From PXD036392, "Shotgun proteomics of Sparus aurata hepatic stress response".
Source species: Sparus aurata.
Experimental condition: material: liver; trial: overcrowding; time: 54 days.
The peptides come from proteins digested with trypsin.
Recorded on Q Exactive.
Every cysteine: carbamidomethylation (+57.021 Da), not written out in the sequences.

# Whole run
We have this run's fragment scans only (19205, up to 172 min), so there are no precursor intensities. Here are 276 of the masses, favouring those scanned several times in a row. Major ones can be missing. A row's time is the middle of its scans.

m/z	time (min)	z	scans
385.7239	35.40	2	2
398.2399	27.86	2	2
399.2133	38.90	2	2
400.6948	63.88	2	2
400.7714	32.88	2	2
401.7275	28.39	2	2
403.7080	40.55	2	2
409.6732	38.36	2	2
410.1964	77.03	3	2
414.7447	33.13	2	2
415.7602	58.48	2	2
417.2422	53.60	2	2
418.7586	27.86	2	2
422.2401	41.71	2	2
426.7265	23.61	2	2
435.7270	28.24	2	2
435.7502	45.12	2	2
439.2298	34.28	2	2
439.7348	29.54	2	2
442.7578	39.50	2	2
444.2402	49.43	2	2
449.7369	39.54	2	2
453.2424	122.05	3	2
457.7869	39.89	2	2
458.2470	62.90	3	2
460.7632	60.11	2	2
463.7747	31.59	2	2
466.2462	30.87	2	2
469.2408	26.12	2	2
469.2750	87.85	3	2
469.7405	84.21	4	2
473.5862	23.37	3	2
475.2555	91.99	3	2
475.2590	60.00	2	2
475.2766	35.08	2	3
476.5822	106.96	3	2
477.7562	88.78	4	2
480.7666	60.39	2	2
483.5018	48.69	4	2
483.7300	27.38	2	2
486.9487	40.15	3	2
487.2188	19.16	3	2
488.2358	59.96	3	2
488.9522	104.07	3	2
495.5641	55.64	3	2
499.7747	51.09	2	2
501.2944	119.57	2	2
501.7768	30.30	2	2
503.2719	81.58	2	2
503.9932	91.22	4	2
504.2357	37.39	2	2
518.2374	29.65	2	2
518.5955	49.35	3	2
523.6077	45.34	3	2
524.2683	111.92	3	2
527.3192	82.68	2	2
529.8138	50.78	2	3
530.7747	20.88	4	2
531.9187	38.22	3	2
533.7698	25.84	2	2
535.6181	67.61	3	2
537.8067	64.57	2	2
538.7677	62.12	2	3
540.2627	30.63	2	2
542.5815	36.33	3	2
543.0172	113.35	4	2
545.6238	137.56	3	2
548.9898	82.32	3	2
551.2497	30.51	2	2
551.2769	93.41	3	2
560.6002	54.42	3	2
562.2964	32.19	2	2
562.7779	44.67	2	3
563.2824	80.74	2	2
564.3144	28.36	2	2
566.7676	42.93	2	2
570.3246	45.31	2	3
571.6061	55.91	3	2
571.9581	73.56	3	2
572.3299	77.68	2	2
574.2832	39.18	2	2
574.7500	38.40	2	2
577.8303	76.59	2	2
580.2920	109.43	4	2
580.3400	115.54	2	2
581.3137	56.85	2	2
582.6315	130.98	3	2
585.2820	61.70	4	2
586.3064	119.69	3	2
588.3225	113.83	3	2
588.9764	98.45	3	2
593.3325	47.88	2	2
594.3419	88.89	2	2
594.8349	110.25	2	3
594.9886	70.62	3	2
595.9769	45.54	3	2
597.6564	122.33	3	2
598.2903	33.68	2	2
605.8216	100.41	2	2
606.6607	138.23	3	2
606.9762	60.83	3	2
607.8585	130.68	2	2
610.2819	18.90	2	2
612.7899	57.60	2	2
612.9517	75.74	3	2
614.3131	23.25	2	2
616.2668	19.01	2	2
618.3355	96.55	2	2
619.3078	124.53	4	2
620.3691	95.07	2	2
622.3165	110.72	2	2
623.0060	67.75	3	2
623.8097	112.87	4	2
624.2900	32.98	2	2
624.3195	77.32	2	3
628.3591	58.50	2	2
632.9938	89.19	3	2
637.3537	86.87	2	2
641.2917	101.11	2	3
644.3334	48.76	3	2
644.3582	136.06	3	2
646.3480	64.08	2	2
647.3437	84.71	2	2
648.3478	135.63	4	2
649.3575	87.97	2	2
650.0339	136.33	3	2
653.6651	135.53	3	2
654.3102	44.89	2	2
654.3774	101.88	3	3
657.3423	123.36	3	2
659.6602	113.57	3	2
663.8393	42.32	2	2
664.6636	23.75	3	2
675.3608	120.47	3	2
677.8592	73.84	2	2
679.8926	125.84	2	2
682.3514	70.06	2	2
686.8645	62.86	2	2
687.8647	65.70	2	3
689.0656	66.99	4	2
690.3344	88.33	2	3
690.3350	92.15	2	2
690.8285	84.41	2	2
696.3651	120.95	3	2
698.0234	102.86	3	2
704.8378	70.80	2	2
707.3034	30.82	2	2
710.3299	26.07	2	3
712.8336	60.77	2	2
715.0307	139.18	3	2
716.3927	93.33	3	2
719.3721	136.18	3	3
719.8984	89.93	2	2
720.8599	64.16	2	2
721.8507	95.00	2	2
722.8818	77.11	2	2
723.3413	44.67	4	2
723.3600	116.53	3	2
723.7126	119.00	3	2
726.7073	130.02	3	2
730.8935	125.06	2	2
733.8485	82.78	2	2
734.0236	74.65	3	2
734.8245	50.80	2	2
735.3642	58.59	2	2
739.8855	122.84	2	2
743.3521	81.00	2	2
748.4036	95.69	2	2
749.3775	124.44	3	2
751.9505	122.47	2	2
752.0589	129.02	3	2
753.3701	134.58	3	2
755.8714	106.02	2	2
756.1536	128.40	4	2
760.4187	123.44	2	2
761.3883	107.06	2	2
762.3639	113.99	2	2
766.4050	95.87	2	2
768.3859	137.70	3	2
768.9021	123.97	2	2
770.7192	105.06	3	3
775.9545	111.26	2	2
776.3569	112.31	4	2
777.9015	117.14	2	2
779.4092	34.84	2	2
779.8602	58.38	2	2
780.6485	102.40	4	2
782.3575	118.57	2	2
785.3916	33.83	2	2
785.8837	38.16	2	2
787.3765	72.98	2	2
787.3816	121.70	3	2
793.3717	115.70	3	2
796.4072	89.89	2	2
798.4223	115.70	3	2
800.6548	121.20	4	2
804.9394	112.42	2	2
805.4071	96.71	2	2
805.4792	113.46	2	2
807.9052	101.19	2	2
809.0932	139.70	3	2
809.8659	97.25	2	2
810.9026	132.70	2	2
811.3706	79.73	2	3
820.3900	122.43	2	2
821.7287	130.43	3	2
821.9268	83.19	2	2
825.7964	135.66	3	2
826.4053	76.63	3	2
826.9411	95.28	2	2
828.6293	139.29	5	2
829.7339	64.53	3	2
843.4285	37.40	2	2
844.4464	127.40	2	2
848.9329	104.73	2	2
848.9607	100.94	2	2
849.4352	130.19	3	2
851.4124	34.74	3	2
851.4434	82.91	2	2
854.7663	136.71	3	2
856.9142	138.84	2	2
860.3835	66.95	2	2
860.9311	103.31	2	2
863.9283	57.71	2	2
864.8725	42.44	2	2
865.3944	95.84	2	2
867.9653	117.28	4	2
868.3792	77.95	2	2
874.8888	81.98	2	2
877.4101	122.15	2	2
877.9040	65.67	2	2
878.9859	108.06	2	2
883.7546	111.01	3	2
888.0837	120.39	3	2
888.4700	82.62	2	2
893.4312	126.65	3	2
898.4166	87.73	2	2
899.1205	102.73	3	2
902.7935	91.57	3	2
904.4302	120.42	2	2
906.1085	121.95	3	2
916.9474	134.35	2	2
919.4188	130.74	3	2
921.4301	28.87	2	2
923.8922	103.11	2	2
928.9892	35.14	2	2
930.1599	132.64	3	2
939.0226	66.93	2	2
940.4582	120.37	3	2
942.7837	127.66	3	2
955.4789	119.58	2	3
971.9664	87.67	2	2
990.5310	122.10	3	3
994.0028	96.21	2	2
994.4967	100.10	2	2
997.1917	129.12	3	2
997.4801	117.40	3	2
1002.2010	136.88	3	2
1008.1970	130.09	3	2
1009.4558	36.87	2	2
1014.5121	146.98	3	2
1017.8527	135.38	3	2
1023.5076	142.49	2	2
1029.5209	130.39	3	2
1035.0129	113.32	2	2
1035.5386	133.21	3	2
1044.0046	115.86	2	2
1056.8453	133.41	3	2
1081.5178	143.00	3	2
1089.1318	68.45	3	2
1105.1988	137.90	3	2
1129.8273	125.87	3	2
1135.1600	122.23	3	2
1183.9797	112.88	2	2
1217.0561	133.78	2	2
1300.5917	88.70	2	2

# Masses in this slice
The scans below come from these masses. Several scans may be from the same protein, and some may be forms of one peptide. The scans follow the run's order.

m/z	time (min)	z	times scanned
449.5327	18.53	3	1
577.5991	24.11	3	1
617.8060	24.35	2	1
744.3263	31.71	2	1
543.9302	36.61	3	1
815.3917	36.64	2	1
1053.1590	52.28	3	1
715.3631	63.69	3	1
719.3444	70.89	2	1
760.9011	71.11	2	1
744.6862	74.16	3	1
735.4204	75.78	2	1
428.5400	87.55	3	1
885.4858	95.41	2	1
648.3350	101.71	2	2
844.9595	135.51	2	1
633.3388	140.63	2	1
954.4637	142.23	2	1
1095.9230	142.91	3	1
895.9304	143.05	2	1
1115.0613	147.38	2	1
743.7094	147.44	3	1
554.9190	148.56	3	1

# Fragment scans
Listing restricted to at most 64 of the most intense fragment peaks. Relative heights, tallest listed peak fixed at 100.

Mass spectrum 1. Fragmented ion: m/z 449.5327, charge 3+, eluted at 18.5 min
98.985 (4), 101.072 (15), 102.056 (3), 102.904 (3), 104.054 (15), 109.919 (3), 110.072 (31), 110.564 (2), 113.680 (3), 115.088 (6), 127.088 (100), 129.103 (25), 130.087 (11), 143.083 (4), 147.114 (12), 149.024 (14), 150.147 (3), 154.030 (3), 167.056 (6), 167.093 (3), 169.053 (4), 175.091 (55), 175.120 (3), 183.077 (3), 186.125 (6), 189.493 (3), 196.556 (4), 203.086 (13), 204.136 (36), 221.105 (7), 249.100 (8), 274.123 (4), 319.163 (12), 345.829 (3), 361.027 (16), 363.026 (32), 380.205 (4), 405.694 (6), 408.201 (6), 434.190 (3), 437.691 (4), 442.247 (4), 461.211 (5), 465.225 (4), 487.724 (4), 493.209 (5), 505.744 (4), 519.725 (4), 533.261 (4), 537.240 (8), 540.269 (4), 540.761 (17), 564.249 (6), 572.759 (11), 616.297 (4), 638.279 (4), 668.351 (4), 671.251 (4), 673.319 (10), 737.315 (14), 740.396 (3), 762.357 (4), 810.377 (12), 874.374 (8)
Peak identities:
mz,ion
147.114,y(1)
204.136,y(2)
319.163,y(3)
434.190,y(4)
533.261,y(5)
737.315,y(7)
874.374,y(8)
437.691,y(8) 2+
537.240,y(10) 2+
572.759,y(11) 2+
638.279,y(12) 2+
203.086,b(2)
274.123,b(3)
129.103,y(1)-H2O
130.087,y(1)-NH3
186.125,y(2)-H2O
616.297,y(6)-CH4SO
673.319,y(7)-CH4SO
810.377,y(8)-CH4SO
405.694,y(8)-CH4SO 2+
493.209,y(9)-NH3 2+
540.761,y(11)-CH4SO 2+
564.249,y(11)-NH3 2+
175.091,a(2)
408.201,int AAQH
101.072,immonium Q
104.054,immonium M
110.072,immonium H
Potential peptides: {"AMAAQHGM[Oxidation]VDDGK": 0.99}
Source protein: Scinderin like b (scinlb, A0A671XSL8)

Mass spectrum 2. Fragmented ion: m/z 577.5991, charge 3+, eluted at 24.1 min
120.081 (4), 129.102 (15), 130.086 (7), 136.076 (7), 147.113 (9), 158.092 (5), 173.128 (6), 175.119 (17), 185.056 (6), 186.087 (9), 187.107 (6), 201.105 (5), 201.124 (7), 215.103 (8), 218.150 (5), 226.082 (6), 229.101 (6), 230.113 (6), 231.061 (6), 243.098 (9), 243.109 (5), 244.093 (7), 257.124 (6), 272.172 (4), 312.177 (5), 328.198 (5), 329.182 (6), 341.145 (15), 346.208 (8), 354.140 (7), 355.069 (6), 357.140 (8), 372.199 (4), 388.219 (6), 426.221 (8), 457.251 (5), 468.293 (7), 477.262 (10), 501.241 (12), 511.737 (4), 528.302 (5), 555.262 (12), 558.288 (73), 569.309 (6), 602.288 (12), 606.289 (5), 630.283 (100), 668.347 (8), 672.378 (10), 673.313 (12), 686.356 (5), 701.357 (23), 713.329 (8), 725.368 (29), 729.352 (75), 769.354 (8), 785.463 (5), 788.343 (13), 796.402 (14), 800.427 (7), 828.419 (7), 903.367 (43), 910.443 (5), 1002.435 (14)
Peak identities:
mz,ion
147.113,y(1)
218.150,y(2)
346.208,y(3)
558.288,y(5)
673.313,y(6)
788.343,y(7)
903.367,y(8)
1002.435,y(9)
372.199,b(4)
501.241,b(5)
630.283,b(6)
729.352,b(7)
828.419,b(8)
129.102,y(1)-H2O
130.086,y(1)-NH3
201.124,y(2)-NH3
328.198,y(3)-H2O
329.182,y(3)-NH3
602.288,a(6)
701.357,a(7)
800.427,a(8)
187.107,int VD-CO
215.103,int VD
231.061,int DD
244.093,int DQ
341.145,int PDQ
Potential peptides: {"SRGAEEVVDDDPDQAK": 0.99}
Source protein: Eukaryotic translation initiation factor 4 gamma, 1a (EIF4G1, A0A671UT41)

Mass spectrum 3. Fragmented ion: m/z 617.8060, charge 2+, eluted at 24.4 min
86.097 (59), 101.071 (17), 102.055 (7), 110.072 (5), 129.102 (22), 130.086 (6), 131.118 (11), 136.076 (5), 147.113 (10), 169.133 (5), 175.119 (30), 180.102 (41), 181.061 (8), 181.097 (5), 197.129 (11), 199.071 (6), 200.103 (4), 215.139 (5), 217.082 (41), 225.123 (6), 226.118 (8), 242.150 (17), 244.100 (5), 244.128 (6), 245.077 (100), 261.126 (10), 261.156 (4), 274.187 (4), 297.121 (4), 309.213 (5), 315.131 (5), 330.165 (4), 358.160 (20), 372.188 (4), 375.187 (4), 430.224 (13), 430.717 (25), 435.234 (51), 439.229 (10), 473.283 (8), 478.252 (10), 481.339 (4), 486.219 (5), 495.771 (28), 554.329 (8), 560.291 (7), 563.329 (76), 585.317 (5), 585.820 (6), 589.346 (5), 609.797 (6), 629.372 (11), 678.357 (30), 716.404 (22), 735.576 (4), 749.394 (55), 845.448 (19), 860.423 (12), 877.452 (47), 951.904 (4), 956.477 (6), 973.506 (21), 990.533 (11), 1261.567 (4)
Peak identities:
mz,ion
175.119,y(1)
435.234,y(3)
563.329,y(4)
678.357,y(5)
749.394,y(6)
877.452,y(7)
439.229,y(7) 2+
990.533,y(8)
495.771,y(8) 2+
560.291,y(9) 2+
245.077,b(2)
358.160,b(3)
486.219,b(4)
860.423,y(7)-NH3
430.224,y(7)-H2O 2+
430.717,y(7)-NH3 2+
973.506,y(8)-NH3
217.082,a(2)
330.165,a(3)
200.103,int QA
242.150,int LQ
244.128,int DK
315.131,int QAD
86.097,immonium L/I
101.071,immonium Q
102.055,immonium E
136.076,immonium Y
Potential peptides: {"DELQADKPYR": 0.99}
Source protein: 4-aminobutyrate aminotransferase, mitochondrial (ABAT, A0A671UYV3)
Further peaks fit a co-eluting peptide: LM[Oxidation]QESGVAVQR, charge 2, m/z 617.31; its peaks: b(2) 261.126, y(4) 473.283, y(6) 629.372, y(7) 716.404, y(8) 845.448

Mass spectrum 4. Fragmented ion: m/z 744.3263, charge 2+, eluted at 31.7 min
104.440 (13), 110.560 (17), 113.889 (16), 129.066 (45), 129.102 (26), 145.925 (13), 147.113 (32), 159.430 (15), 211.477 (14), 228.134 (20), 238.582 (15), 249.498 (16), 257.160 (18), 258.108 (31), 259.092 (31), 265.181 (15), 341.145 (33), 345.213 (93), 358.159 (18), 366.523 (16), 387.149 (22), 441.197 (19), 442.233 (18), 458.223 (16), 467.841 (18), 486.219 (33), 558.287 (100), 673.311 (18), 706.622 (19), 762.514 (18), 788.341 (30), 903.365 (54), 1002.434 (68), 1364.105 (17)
Relative to scan 2, the neutral mass is about 243.14 Da lighter. Shared peaks include that scan's y(1), y(5), y(6), y(7), y(8) and y(9). Shifted by that mass: scan 2's b(4) to 129.066 (b(2) here), b(5) to 258.108 (b(3) here), b(6) to 387.149 (b(4) here), b(7) to 486.219 (b(5) here).
Peak identities:
mz,ion
147.113,y(1)
558.287,y(5)
673.311,y(6)
788.341,y(7)
903.365,y(8)
1002.434,y(9)
129.066,b(2)
258.108,b(3)
387.149,b(4)
486.219,b(5)
129.102,y(1)-H2O
458.223,a(5)
259.092,int EE
341.145,int PDQ
358.159,int EEV
Potential peptides: {"GAEEVVDDDPDQAK": 0.99}
Source protein: Eukaryotic translation initiation factor 4 gamma, 1a (EIF4G1, A0A671UT41)

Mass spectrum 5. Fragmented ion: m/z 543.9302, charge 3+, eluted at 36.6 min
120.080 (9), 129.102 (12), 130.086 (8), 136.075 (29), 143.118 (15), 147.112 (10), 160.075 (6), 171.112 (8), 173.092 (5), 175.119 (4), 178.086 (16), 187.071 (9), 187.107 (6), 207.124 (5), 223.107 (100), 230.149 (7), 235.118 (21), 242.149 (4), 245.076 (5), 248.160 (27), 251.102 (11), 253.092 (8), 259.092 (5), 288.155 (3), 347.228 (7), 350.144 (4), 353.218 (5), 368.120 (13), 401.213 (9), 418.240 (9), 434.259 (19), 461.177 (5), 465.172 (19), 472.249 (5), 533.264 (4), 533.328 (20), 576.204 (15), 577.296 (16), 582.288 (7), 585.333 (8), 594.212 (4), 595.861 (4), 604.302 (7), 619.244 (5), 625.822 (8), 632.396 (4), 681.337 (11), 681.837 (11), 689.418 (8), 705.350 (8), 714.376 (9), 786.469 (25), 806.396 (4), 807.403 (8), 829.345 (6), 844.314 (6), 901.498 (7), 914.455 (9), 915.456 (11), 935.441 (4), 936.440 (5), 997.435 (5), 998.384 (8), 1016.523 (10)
Peak identities:
mz,ion
147.112,y(1)
248.160,y(2)
347.228,y(3)
434.259,y(4)
533.328,y(5)
632.396,y(6)
689.418,y(7)
786.469,y(8)
901.498,y(9)
1016.523,y(10)
577.296,y(11) 2+
625.822,y(12) 2+
251.102,b(2)
844.314,b(7)
998.384,b(9)
129.102,y(1)-H2O
130.086,y(1)-NH3
230.149,y(2)-H2O
681.337,y(13)-H2O 2+
223.107,a(2)
187.107,int VS
207.124,int PH-CO
235.118,int PH
253.092,int HD
288.155,int SVT
350.144,int PHD
353.218,int PGVV
368.120,int HDD
465.172,int PHDD
619.244,int PHDDPG
136.075,immonium Y
681.837,y(13)-H2O 2+ isotope
Potential peptides: {"SYEPHDDPGVVSVTK": 0.99}
Source protein: Transaldolase (TALDO1, A0A671TRA6)
Further peaks fit a co-eluting peptide: LGEEFDETTADDRK, charge 3, m/z 542.58; its peaks: b(2) 171.112, y(3) 418.240, y(4) 533.264, y(5) 604.302, y(6) 705.350, y(7) 806.396, y(8) 935.441

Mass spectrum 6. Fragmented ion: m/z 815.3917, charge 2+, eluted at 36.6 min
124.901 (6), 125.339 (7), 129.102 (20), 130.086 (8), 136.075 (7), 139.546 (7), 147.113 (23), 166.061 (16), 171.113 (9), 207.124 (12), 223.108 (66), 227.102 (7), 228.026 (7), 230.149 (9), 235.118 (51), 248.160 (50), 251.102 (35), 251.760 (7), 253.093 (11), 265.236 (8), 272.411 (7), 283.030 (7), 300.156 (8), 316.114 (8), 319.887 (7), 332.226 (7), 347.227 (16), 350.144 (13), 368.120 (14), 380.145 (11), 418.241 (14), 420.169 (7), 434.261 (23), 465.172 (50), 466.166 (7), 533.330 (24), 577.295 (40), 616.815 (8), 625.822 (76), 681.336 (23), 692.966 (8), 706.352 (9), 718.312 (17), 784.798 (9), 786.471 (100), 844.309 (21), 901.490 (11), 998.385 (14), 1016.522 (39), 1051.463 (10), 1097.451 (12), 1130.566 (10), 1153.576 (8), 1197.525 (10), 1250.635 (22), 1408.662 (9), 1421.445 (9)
Same neutral mass as scan 5, in a different charge state and at about the same time. The peaks in common include that scan's y(3), y(4), y(5), y(8), y(9), y(10), y(11) 2+ and y(12) 2+.
Peak identities:
mz,ion
147.113,y(1)
248.160,y(2)
347.227,y(3)
434.261,y(4)
533.330,y(5)
786.471,y(8)
901.490,y(9)
1016.522,y(10)
1153.576,y(11)
577.295,y(11) 2+
1250.635,y(12)
625.822,y(12) 2+
251.102,b(2)
380.145,b(3)
844.309,b(7)
998.385,b(9)
1097.451,b(10)
129.102,y(1)-H2O
130.086,y(1)-NH3
230.149,y(2)-H2O
616.815,y(12)-H2O 2+
681.336,y(13)-H2O 2+
223.108,a(2)
207.124,int PH-CO
227.102,int EP
235.118,int PH
253.093,int HD
350.144,int PHD
368.120,int HDD
465.172,int PHDD
136.075,immonium Y
Potential peptides: {"SYEPHDDPGVVSVTK": 0.99}
Source protein: Transaldolase (TALDO1, A0A671TRA6)

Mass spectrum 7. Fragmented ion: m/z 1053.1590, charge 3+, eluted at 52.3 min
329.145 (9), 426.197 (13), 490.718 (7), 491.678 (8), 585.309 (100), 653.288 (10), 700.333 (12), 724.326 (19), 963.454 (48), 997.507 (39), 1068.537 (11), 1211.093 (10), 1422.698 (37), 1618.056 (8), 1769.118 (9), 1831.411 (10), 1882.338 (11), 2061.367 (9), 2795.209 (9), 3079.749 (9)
Peak identities:
mz,ion
585.309,y(5)
700.333,y(6)
997.507,y(9)
1068.537,y(10)
1422.698,y(13)
653.288,b(6)
724.326,b(7)
963.454,b(10)
329.145,int QEA
426.197,int PQEA
Potential peptides: {"ESLGHEAPAAPSEETTQPQEAPTVDPGQQR": 0.90}
Source protein: RNA polymerase II-associated protein 3 (rpap3, A0A671YLI3)

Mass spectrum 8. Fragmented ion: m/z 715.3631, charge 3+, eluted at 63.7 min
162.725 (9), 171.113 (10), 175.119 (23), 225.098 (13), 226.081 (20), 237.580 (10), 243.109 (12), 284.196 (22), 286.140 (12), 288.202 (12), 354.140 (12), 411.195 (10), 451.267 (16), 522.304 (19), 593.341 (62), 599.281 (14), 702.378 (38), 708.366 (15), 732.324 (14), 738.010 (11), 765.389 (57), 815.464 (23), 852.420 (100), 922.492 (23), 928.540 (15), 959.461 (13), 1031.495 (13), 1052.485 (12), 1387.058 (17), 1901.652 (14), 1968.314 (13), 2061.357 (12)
Peak identities:
mz,ion
175.119,y(1)
288.202,y(2)
451.267,y(3)
522.304,y(4)
593.341,y(5)
708.366,y(6)
765.389,y(7)
852.420,y(8)
171.113,b(2)
284.196,b(3)
922.492,b(9)
225.098,int SH
243.109,int QN
Potential peptides: {"LGLVSHSVEQNQSGDAAYLR": 0.99}
Source protein: AU RNA binding protein/enoyl-CoA hydratase (AUH, A0A671Y2S1)

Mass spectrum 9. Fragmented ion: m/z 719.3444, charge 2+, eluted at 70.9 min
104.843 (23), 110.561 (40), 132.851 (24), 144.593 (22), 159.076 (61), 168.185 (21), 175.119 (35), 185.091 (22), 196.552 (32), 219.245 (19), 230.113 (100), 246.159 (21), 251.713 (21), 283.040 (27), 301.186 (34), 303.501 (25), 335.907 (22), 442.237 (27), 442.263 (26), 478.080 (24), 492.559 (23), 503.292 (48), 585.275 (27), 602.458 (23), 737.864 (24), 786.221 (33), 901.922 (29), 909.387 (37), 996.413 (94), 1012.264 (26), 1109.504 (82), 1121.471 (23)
Peak identities:
mz,ion
175.119,y(1)
503.292,y(5)
909.387,y(8)
996.413,y(9)
1109.504,y(10)
159.076,b(2)
230.113,b(3)
442.263,b(5)
Potential peptides: {"TGAVLSCMDGTIGR": 0.99}
Source protein: Thymidine phosphorylase (TYMP, A0A671W724)

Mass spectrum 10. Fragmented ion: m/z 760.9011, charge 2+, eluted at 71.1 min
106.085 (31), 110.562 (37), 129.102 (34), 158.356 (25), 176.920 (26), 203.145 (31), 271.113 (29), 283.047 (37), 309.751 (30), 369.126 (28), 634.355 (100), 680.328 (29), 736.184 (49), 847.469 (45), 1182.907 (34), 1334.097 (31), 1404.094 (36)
Peak identities:
mz,ion
634.355,y(5)
847.469,y(7)
129.102,y(1)-H2O
Potential peptides: {"VTEGTSVNVPYLNK": 0.55, "VTEGTSVNVPYINK": 0.05}
Source protein: Ig-like domain-containing protein (LOC115577576, A0A671UJM4), if the peptide is right

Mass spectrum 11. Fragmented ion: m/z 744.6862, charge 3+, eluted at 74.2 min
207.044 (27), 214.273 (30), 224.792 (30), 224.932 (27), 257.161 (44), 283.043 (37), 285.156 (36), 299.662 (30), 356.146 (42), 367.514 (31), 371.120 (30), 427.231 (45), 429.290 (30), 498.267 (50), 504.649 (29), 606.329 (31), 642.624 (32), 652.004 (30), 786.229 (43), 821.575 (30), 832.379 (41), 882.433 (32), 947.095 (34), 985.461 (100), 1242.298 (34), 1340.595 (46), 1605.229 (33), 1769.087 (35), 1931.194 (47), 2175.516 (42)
Peak identities:
mz,ion
985.461,y(8)
1340.595,y(11)
832.379,y(14) 2+
285.156,b(4)
427.231,b(6)
498.267,b(7)
257.161,a(4)
356.146,int EPE
Potential peptides: {"AAAAAAAAPPEPEEPFDNTTYK": 0.90}
Source protein: NADH:ubiquinone oxidoreductase subunit V3 (LOC115587989, A0A671TPW3)

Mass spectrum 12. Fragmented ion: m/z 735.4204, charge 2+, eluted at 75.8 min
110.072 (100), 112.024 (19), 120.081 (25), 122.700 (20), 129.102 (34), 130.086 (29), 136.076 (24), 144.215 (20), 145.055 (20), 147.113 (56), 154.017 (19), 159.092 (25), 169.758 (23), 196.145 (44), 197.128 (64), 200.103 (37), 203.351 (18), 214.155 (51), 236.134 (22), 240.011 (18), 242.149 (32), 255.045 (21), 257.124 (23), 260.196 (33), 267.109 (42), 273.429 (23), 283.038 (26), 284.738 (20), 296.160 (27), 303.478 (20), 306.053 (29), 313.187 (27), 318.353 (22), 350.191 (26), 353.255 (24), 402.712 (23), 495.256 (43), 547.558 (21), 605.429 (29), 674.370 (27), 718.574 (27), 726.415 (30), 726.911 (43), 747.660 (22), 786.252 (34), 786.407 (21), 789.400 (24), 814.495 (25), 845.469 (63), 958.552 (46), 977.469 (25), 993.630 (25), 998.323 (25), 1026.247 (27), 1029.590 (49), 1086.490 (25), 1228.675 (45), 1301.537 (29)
Peak identities:
mz,ion
147.113,y(1)
260.196,y(2)
845.469,y(7)
958.552,y(8)
1029.590,y(9)
1228.675,y(11)
242.149,b(2)
313.187,b(3)
129.102,y(1)-H2O
130.086,y(1)-NH3
296.160,b(3)-NH3
495.256,b(5)-NH3
214.155,a(2)
726.415,p-H2O 2+
726.911,p-NH3 2+
Potential peptides: {"QLAQAISEQQLIK": 0.99}
Source protein: C-type lectin domain family 4 member M-like (LOC115566269, A0A671U7I0)

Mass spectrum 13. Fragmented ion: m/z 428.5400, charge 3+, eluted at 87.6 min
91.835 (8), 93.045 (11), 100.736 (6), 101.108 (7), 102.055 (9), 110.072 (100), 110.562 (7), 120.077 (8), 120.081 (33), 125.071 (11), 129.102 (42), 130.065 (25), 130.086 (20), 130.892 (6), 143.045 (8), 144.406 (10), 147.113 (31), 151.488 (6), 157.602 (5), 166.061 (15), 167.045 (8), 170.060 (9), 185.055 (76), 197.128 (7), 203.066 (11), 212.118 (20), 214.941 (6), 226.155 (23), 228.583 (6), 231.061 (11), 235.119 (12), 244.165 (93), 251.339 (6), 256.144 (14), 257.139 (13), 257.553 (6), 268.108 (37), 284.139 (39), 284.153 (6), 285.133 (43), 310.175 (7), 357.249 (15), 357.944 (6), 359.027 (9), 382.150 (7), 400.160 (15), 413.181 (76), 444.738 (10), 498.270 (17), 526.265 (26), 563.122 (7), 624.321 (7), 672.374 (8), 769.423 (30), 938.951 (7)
Peak identities:
mz,ion
147.113,y(1)
244.165,y(2)
357.249,y(3)
672.374,y(5)
769.423,y(6)
231.061,b(2)
129.102,y(1)-H2O
130.086,y(1)-NH3
226.155,y(2)-H2O
444.738,y(7)-H2O 2+
203.066,a(2)
400.160,int DFH
413.181,int PWE
526.265,int PWEI
101.108,immonium K
102.055,immonium E
110.072,immonium H
120.081,immonium F
Potential peptides: {"DDFHPWEIPK": 0.99}
Source protein: Ependymin-1-like (LOC115588969, A0A671XUL0)

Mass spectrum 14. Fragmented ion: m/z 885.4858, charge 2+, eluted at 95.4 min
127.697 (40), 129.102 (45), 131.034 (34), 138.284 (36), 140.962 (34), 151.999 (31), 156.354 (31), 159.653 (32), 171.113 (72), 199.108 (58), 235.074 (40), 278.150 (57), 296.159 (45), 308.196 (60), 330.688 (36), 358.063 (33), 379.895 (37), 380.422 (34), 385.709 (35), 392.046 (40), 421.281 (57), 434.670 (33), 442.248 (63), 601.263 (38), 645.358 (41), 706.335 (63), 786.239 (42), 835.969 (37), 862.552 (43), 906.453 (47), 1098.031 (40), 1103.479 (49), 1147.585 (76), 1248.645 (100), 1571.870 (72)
Peak identities:
mz,ion
706.335,y(6)
906.453,y(8)
1147.585,y(11)
1248.645,y(12)
1571.870,y(15)
199.108,b(2)
296.159,b(3)
129.102,y(1)-H2O
278.150,b(3)-H2O
171.113,a(2)
308.196,int PPL
421.281,int PPLL
Potential peptides: {"TPPLLTGALTVSTQNEK": 0.90}
Source protein: Ependymin-1-like (LOC115588969, A0A671XUL0)

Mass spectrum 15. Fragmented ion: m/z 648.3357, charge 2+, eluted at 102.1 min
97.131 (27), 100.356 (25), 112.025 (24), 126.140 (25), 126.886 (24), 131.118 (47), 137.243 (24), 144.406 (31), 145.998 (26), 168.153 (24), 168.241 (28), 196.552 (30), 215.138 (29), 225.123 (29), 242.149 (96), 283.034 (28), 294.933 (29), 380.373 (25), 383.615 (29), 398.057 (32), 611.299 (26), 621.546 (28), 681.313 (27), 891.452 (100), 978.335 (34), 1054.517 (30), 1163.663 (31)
Peak identities:
mz,ion
681.313,y(5)
891.452,y(7)
1054.517,y(8)
242.149,b(2)
225.123,b(2)-NH3
Potential peptides: {"LQYPLEEFTR": 0.90}
Source protein: 4-aminobutyrate aminotransferase, mitochondrial (ABAT, A0A671UYV3)

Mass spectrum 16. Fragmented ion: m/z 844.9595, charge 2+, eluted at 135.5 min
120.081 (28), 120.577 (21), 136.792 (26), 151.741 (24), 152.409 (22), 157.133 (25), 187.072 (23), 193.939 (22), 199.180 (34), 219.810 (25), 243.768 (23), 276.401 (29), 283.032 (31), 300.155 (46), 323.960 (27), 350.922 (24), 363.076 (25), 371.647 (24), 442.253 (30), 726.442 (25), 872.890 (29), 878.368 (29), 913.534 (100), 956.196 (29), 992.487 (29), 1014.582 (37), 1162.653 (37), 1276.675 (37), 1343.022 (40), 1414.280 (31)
Peak identities:
mz,ion
913.534,y(9)
1014.582,y(10)
1276.675,y(12)
187.072,b(2)
300.155,b(3)
120.081,immonium F
Potential peptides: {"EGIIDFTPGSELLVAK": 0.90}
Source protein: Myosin Ic, paralog b (MYO1C, A0A671Y6T2)

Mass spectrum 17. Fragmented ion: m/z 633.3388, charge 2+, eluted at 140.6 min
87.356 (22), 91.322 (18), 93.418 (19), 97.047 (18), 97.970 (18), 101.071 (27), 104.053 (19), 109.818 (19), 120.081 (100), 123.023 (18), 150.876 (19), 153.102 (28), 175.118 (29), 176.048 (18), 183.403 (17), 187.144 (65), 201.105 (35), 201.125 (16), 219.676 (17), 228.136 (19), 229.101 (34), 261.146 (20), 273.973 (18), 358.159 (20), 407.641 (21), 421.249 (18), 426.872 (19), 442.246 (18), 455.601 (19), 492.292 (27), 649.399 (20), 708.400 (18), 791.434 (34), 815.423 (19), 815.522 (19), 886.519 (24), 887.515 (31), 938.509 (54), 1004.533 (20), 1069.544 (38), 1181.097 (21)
Peak identities:
mz,ion
175.118,y(1)
421.249,y(3)
492.292,y(4)
791.434,y(7)
938.509,y(8)
1069.544,y(9)
104.053,immonium M
120.081,immonium F
Potential peptides: {"VPMFGLEAVFR": 0.99}
Source protein: Sarcosine dehydrogenase, mitochondrial (SARDH, A0A671X3W7)

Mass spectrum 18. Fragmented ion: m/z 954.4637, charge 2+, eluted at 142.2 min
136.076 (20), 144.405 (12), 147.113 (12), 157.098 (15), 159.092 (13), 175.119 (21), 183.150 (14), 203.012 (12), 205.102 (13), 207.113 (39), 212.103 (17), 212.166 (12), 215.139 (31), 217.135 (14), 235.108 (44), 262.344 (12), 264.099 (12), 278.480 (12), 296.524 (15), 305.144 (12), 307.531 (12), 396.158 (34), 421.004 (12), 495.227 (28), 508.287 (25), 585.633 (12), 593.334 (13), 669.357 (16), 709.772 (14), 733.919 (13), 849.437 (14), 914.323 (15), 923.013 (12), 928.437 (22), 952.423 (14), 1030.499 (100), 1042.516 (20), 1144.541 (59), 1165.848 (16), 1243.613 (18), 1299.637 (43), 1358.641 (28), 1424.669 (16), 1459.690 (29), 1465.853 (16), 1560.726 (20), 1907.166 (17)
Peak identities:
mz,ion
175.119,y(1)
508.287,y(4)
1030.499,y(8)
1144.541,y(9)
1243.613,y(10)
1358.641,y(11)
1459.690,y(12)
1560.726,y(13)
235.108,b(2)
207.113,a(2)
212.103,int NP
215.139,int IT
136.076,immonium Y
Potential peptides: {"SFITTDVNPFYDSFVR": 0.99}
Source protein: Leucine--tRNA ligase, cytoplasmic (LARS1, A0A671UWT6)

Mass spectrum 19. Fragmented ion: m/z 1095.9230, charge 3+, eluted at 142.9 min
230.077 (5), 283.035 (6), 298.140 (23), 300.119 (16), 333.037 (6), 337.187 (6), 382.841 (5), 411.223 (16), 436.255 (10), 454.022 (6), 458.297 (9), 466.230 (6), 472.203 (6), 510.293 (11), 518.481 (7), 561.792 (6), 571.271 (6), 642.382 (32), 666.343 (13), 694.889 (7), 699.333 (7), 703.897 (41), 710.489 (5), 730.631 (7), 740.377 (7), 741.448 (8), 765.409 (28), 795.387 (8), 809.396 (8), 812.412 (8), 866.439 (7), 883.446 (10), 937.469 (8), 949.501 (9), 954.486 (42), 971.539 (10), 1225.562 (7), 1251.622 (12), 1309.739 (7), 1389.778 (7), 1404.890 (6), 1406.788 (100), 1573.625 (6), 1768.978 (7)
Peak identities:
mz,ion
458.297,y(4)
642.382,y(6)
741.448,y(7)
971.539,y(9)
1309.739,y(13)
1406.788,y(14)
703.897,y(14) 2+
472.203,b(4)
571.271,b(5)
699.333,b(6)
812.412,b(7)
883.446,b(8)
954.486,b(9)
1251.622,b(12)
694.889,y(14)-H2O 2+
795.387,b(7)-NH3
937.469,b(9)-NH3
298.140,int PAE
337.187,int PPAA
411.223,int PAEL
436.255,int PPAAV
510.293,int PAELV
Potential peptides: {"QEVDVQIAAPAELVTESVPPAAVTEVPSPLTK": 0.90}
Source protein: Eukaryotic translation initiation factor 4 gamma, 1a (EIF4G1, A0A671UT41)

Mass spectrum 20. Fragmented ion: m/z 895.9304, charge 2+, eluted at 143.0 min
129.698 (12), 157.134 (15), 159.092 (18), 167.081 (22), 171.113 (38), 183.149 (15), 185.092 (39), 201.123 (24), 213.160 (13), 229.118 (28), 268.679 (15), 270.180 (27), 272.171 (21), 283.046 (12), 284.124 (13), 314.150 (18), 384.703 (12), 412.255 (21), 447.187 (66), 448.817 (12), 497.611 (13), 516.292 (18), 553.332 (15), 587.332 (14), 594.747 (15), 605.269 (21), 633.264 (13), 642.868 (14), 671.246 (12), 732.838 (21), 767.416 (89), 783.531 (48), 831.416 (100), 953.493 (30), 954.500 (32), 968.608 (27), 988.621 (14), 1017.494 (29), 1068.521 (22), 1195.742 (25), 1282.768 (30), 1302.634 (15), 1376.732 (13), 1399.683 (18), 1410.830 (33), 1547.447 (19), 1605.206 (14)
Peak identities:
mz,ion
272.171,y(2)
516.292,y(4)
587.332,y(5)
831.416,y(7)
1017.494,y(8)
229.118,b(2)
767.416,y(7)-CH4SO
953.493,y(8)-CH4SO
1068.521,y(9)-CH4SO
1399.683,y(12)-CH4SO
201.123,a(2)
447.187,int PSFD
633.264,int PSFDW
159.092,immonium W
954.500,y(8)-CH4SO isotope
Potential peptides: {"LDVPSFDWPM[Oxidation]APFPR": 0.90}
Source protein: 4-aminobutyrate aminotransferase, mitochondrial (ABAT, A0A671UYV3)

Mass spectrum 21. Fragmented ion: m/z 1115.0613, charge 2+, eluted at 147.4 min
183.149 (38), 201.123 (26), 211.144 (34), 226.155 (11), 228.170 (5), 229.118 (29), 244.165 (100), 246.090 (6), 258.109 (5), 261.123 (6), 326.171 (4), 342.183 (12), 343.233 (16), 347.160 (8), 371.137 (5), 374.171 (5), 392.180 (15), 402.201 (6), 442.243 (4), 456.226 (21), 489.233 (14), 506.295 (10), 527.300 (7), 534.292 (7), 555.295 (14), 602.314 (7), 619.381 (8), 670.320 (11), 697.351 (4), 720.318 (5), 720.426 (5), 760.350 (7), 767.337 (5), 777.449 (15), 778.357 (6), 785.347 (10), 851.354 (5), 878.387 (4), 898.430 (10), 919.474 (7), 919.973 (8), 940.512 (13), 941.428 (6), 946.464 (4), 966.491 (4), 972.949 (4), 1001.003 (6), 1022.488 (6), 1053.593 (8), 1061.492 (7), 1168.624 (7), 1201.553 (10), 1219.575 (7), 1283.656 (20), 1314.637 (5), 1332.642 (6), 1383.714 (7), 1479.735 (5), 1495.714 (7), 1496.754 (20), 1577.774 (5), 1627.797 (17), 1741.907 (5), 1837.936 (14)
Peak identities:
mz,ion
244.165,y(2)
343.233,y(3)
506.295,y(4)
619.381,y(5)
720.426,y(6)
777.449,y(7)
940.512,y(8)
1053.593,y(9)
527.300,y(9) 2+
1168.624,y(10)
1283.656,y(11)
1496.754,y(13)
1627.797,y(14)
1837.936,y(16)
919.474,y(16) 2+
1001.003,y(17) 2+
229.118,b(2)
392.180,b(3)
489.233,b(4)
602.314,b(5)
946.464,b(8)
1061.492,b(9)
226.155,y(2)-H2O
1479.735,y(13)-NH3
374.171,b(3)-H2O
201.123,a(2)
183.149,int PL-CO
211.144,int PL
246.090,int MN
261.123,int YP
342.183,int PLM
456.226,int PLMN
555.295,int PLMNV
670.320,int PLMNVD
919.973,y(16) 2+ isotope
Potential peptides: {"DLYPLMNVDDLYGTLYVPK": 0.99}
Source protein: Sarcosine dehydrogenase, mitochondrial (SARDH, A0A671X3W7)

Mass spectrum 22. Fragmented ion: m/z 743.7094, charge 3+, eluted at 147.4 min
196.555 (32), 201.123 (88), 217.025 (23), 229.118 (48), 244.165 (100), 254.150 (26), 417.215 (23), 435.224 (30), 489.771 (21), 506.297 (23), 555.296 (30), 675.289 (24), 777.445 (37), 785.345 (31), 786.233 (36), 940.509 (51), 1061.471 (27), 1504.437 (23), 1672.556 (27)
The same neutral mass as scan 21, in a different charge state and at about the same time. Recurring here: that scan's b(2), y(2), y(4), y(7) and y(8).
Peak identities:
mz,ion
244.165,y(2)
506.297,y(4)
777.445,y(7)
940.509,y(8)
229.118,b(2)
201.123,a(2)
435.224,int LYGT
555.296,int PLMNV
Potential peptides: {"DLYPLMNVDDLYGTLYVPK": 0.90}
Source protein: Sarcosine dehydrogenase, mitochondrial (SARDH, A0A671X3W7)

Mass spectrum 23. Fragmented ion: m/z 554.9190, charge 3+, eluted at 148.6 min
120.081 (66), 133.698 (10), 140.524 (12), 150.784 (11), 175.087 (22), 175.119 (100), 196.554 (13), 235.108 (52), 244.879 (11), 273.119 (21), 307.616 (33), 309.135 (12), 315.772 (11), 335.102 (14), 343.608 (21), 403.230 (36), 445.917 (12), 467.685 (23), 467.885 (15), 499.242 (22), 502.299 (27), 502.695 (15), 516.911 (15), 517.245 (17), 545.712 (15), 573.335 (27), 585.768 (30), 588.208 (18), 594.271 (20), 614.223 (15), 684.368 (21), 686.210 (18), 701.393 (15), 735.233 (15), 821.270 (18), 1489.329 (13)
Peak identities: nothing assigned
Potential peptides: no confident match

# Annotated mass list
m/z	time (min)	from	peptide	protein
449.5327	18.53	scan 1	AMAAQHGM[Oxidation]VDDGK	scinlb
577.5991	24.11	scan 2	SRGAEEVVDDDPDQAK	EIF4G1
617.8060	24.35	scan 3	DELQADKPYR	ABAT
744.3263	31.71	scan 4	GAEEVVDDDPDQAK	EIF4G1
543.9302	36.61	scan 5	SYEPHDDPGVVSVTK	TALDO1
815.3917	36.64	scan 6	SYEPHDDPGVVSVTK	TALDO1
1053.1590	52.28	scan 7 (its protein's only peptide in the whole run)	ESLGHEAPAAPSEETTQPQEAPTVDPGQQR	rpap3 (rests on one peptide)
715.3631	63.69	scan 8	LGLVSHSVEQNQSGDAAYLR	AUH
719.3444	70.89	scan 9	TGAVLSCMDGTIGR	TYMP
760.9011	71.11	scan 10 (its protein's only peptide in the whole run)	VTEGTSVNVPYLNK (uncertain)	Ig-like domain-containing protein (A0A671UJM4), if the peptide is right (rests on one peptide)
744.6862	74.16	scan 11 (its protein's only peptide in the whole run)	AAAAAAAAPPEPEEPFDNTTYK	NADH:ubiquinone oxidoreductase subunit V3 (A0A671TPW3) (rests on one peptide)
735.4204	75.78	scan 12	QLAQAISEQQLIK	C-type lectin domain family 4 member M-like (A0A671U7I0)
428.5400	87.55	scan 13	DDFHPWEIPK	Ependymin-1-like (A0A671XUL0)
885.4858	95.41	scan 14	TPPLLTGALTVSTQNEK	Ependymin-1-like (A0A671XUL0)
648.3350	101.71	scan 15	LQYPLEEFTR	ABAT
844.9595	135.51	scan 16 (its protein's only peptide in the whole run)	EGIIDFTPGSELLVAK	MYO1C (rests on one peptide)
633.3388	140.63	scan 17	VPMFGLEAVFR	SARDH
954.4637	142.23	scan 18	SFITTDVNPFYDSFVR	LARS1
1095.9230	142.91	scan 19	QEVDVQIAAPAELVTESVPPAAVTEVPSPLTK	EIF4G1
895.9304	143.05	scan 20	LDVPSFDWPM[Oxidation]APFPR	ABAT
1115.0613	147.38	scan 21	DLYPLMNVDDLYGTLYVPK	SARDH
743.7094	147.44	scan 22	DLYPLMNVDDLYGTLYVPK	SARDH
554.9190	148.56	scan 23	unlabelled	-

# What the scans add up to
- Scans 2, 4 and 19: 3 peptides of Eukaryotic translation initiation factor 4 gamma, 1a (EIF4G1, A0A671UT41). These scans cover residues 337-368 and 869-884 of its 1791 residues.
- Scans 3, 15 and 20: 3 peptides of 4-aminobutyrate aminotransferase, mitochondrial (ABAT, A0A671UYV3). These scans cover residues 236-260 and 368-377 of its 512 residues.
- Scans 13 and 14: 2 peptides of Ependymin-1-like (LOC115588969, A0A671XUL0). These scans cover residues 24-40 and 99-108 of its 212 residues.
- Scans 17, 21 and 22: 2 peptides of Sarcosine dehydrogenase, mitochondrial (SARDH, A0A671X3W7). These scans cover residues 191-209 and 836-846 of its 921 residues.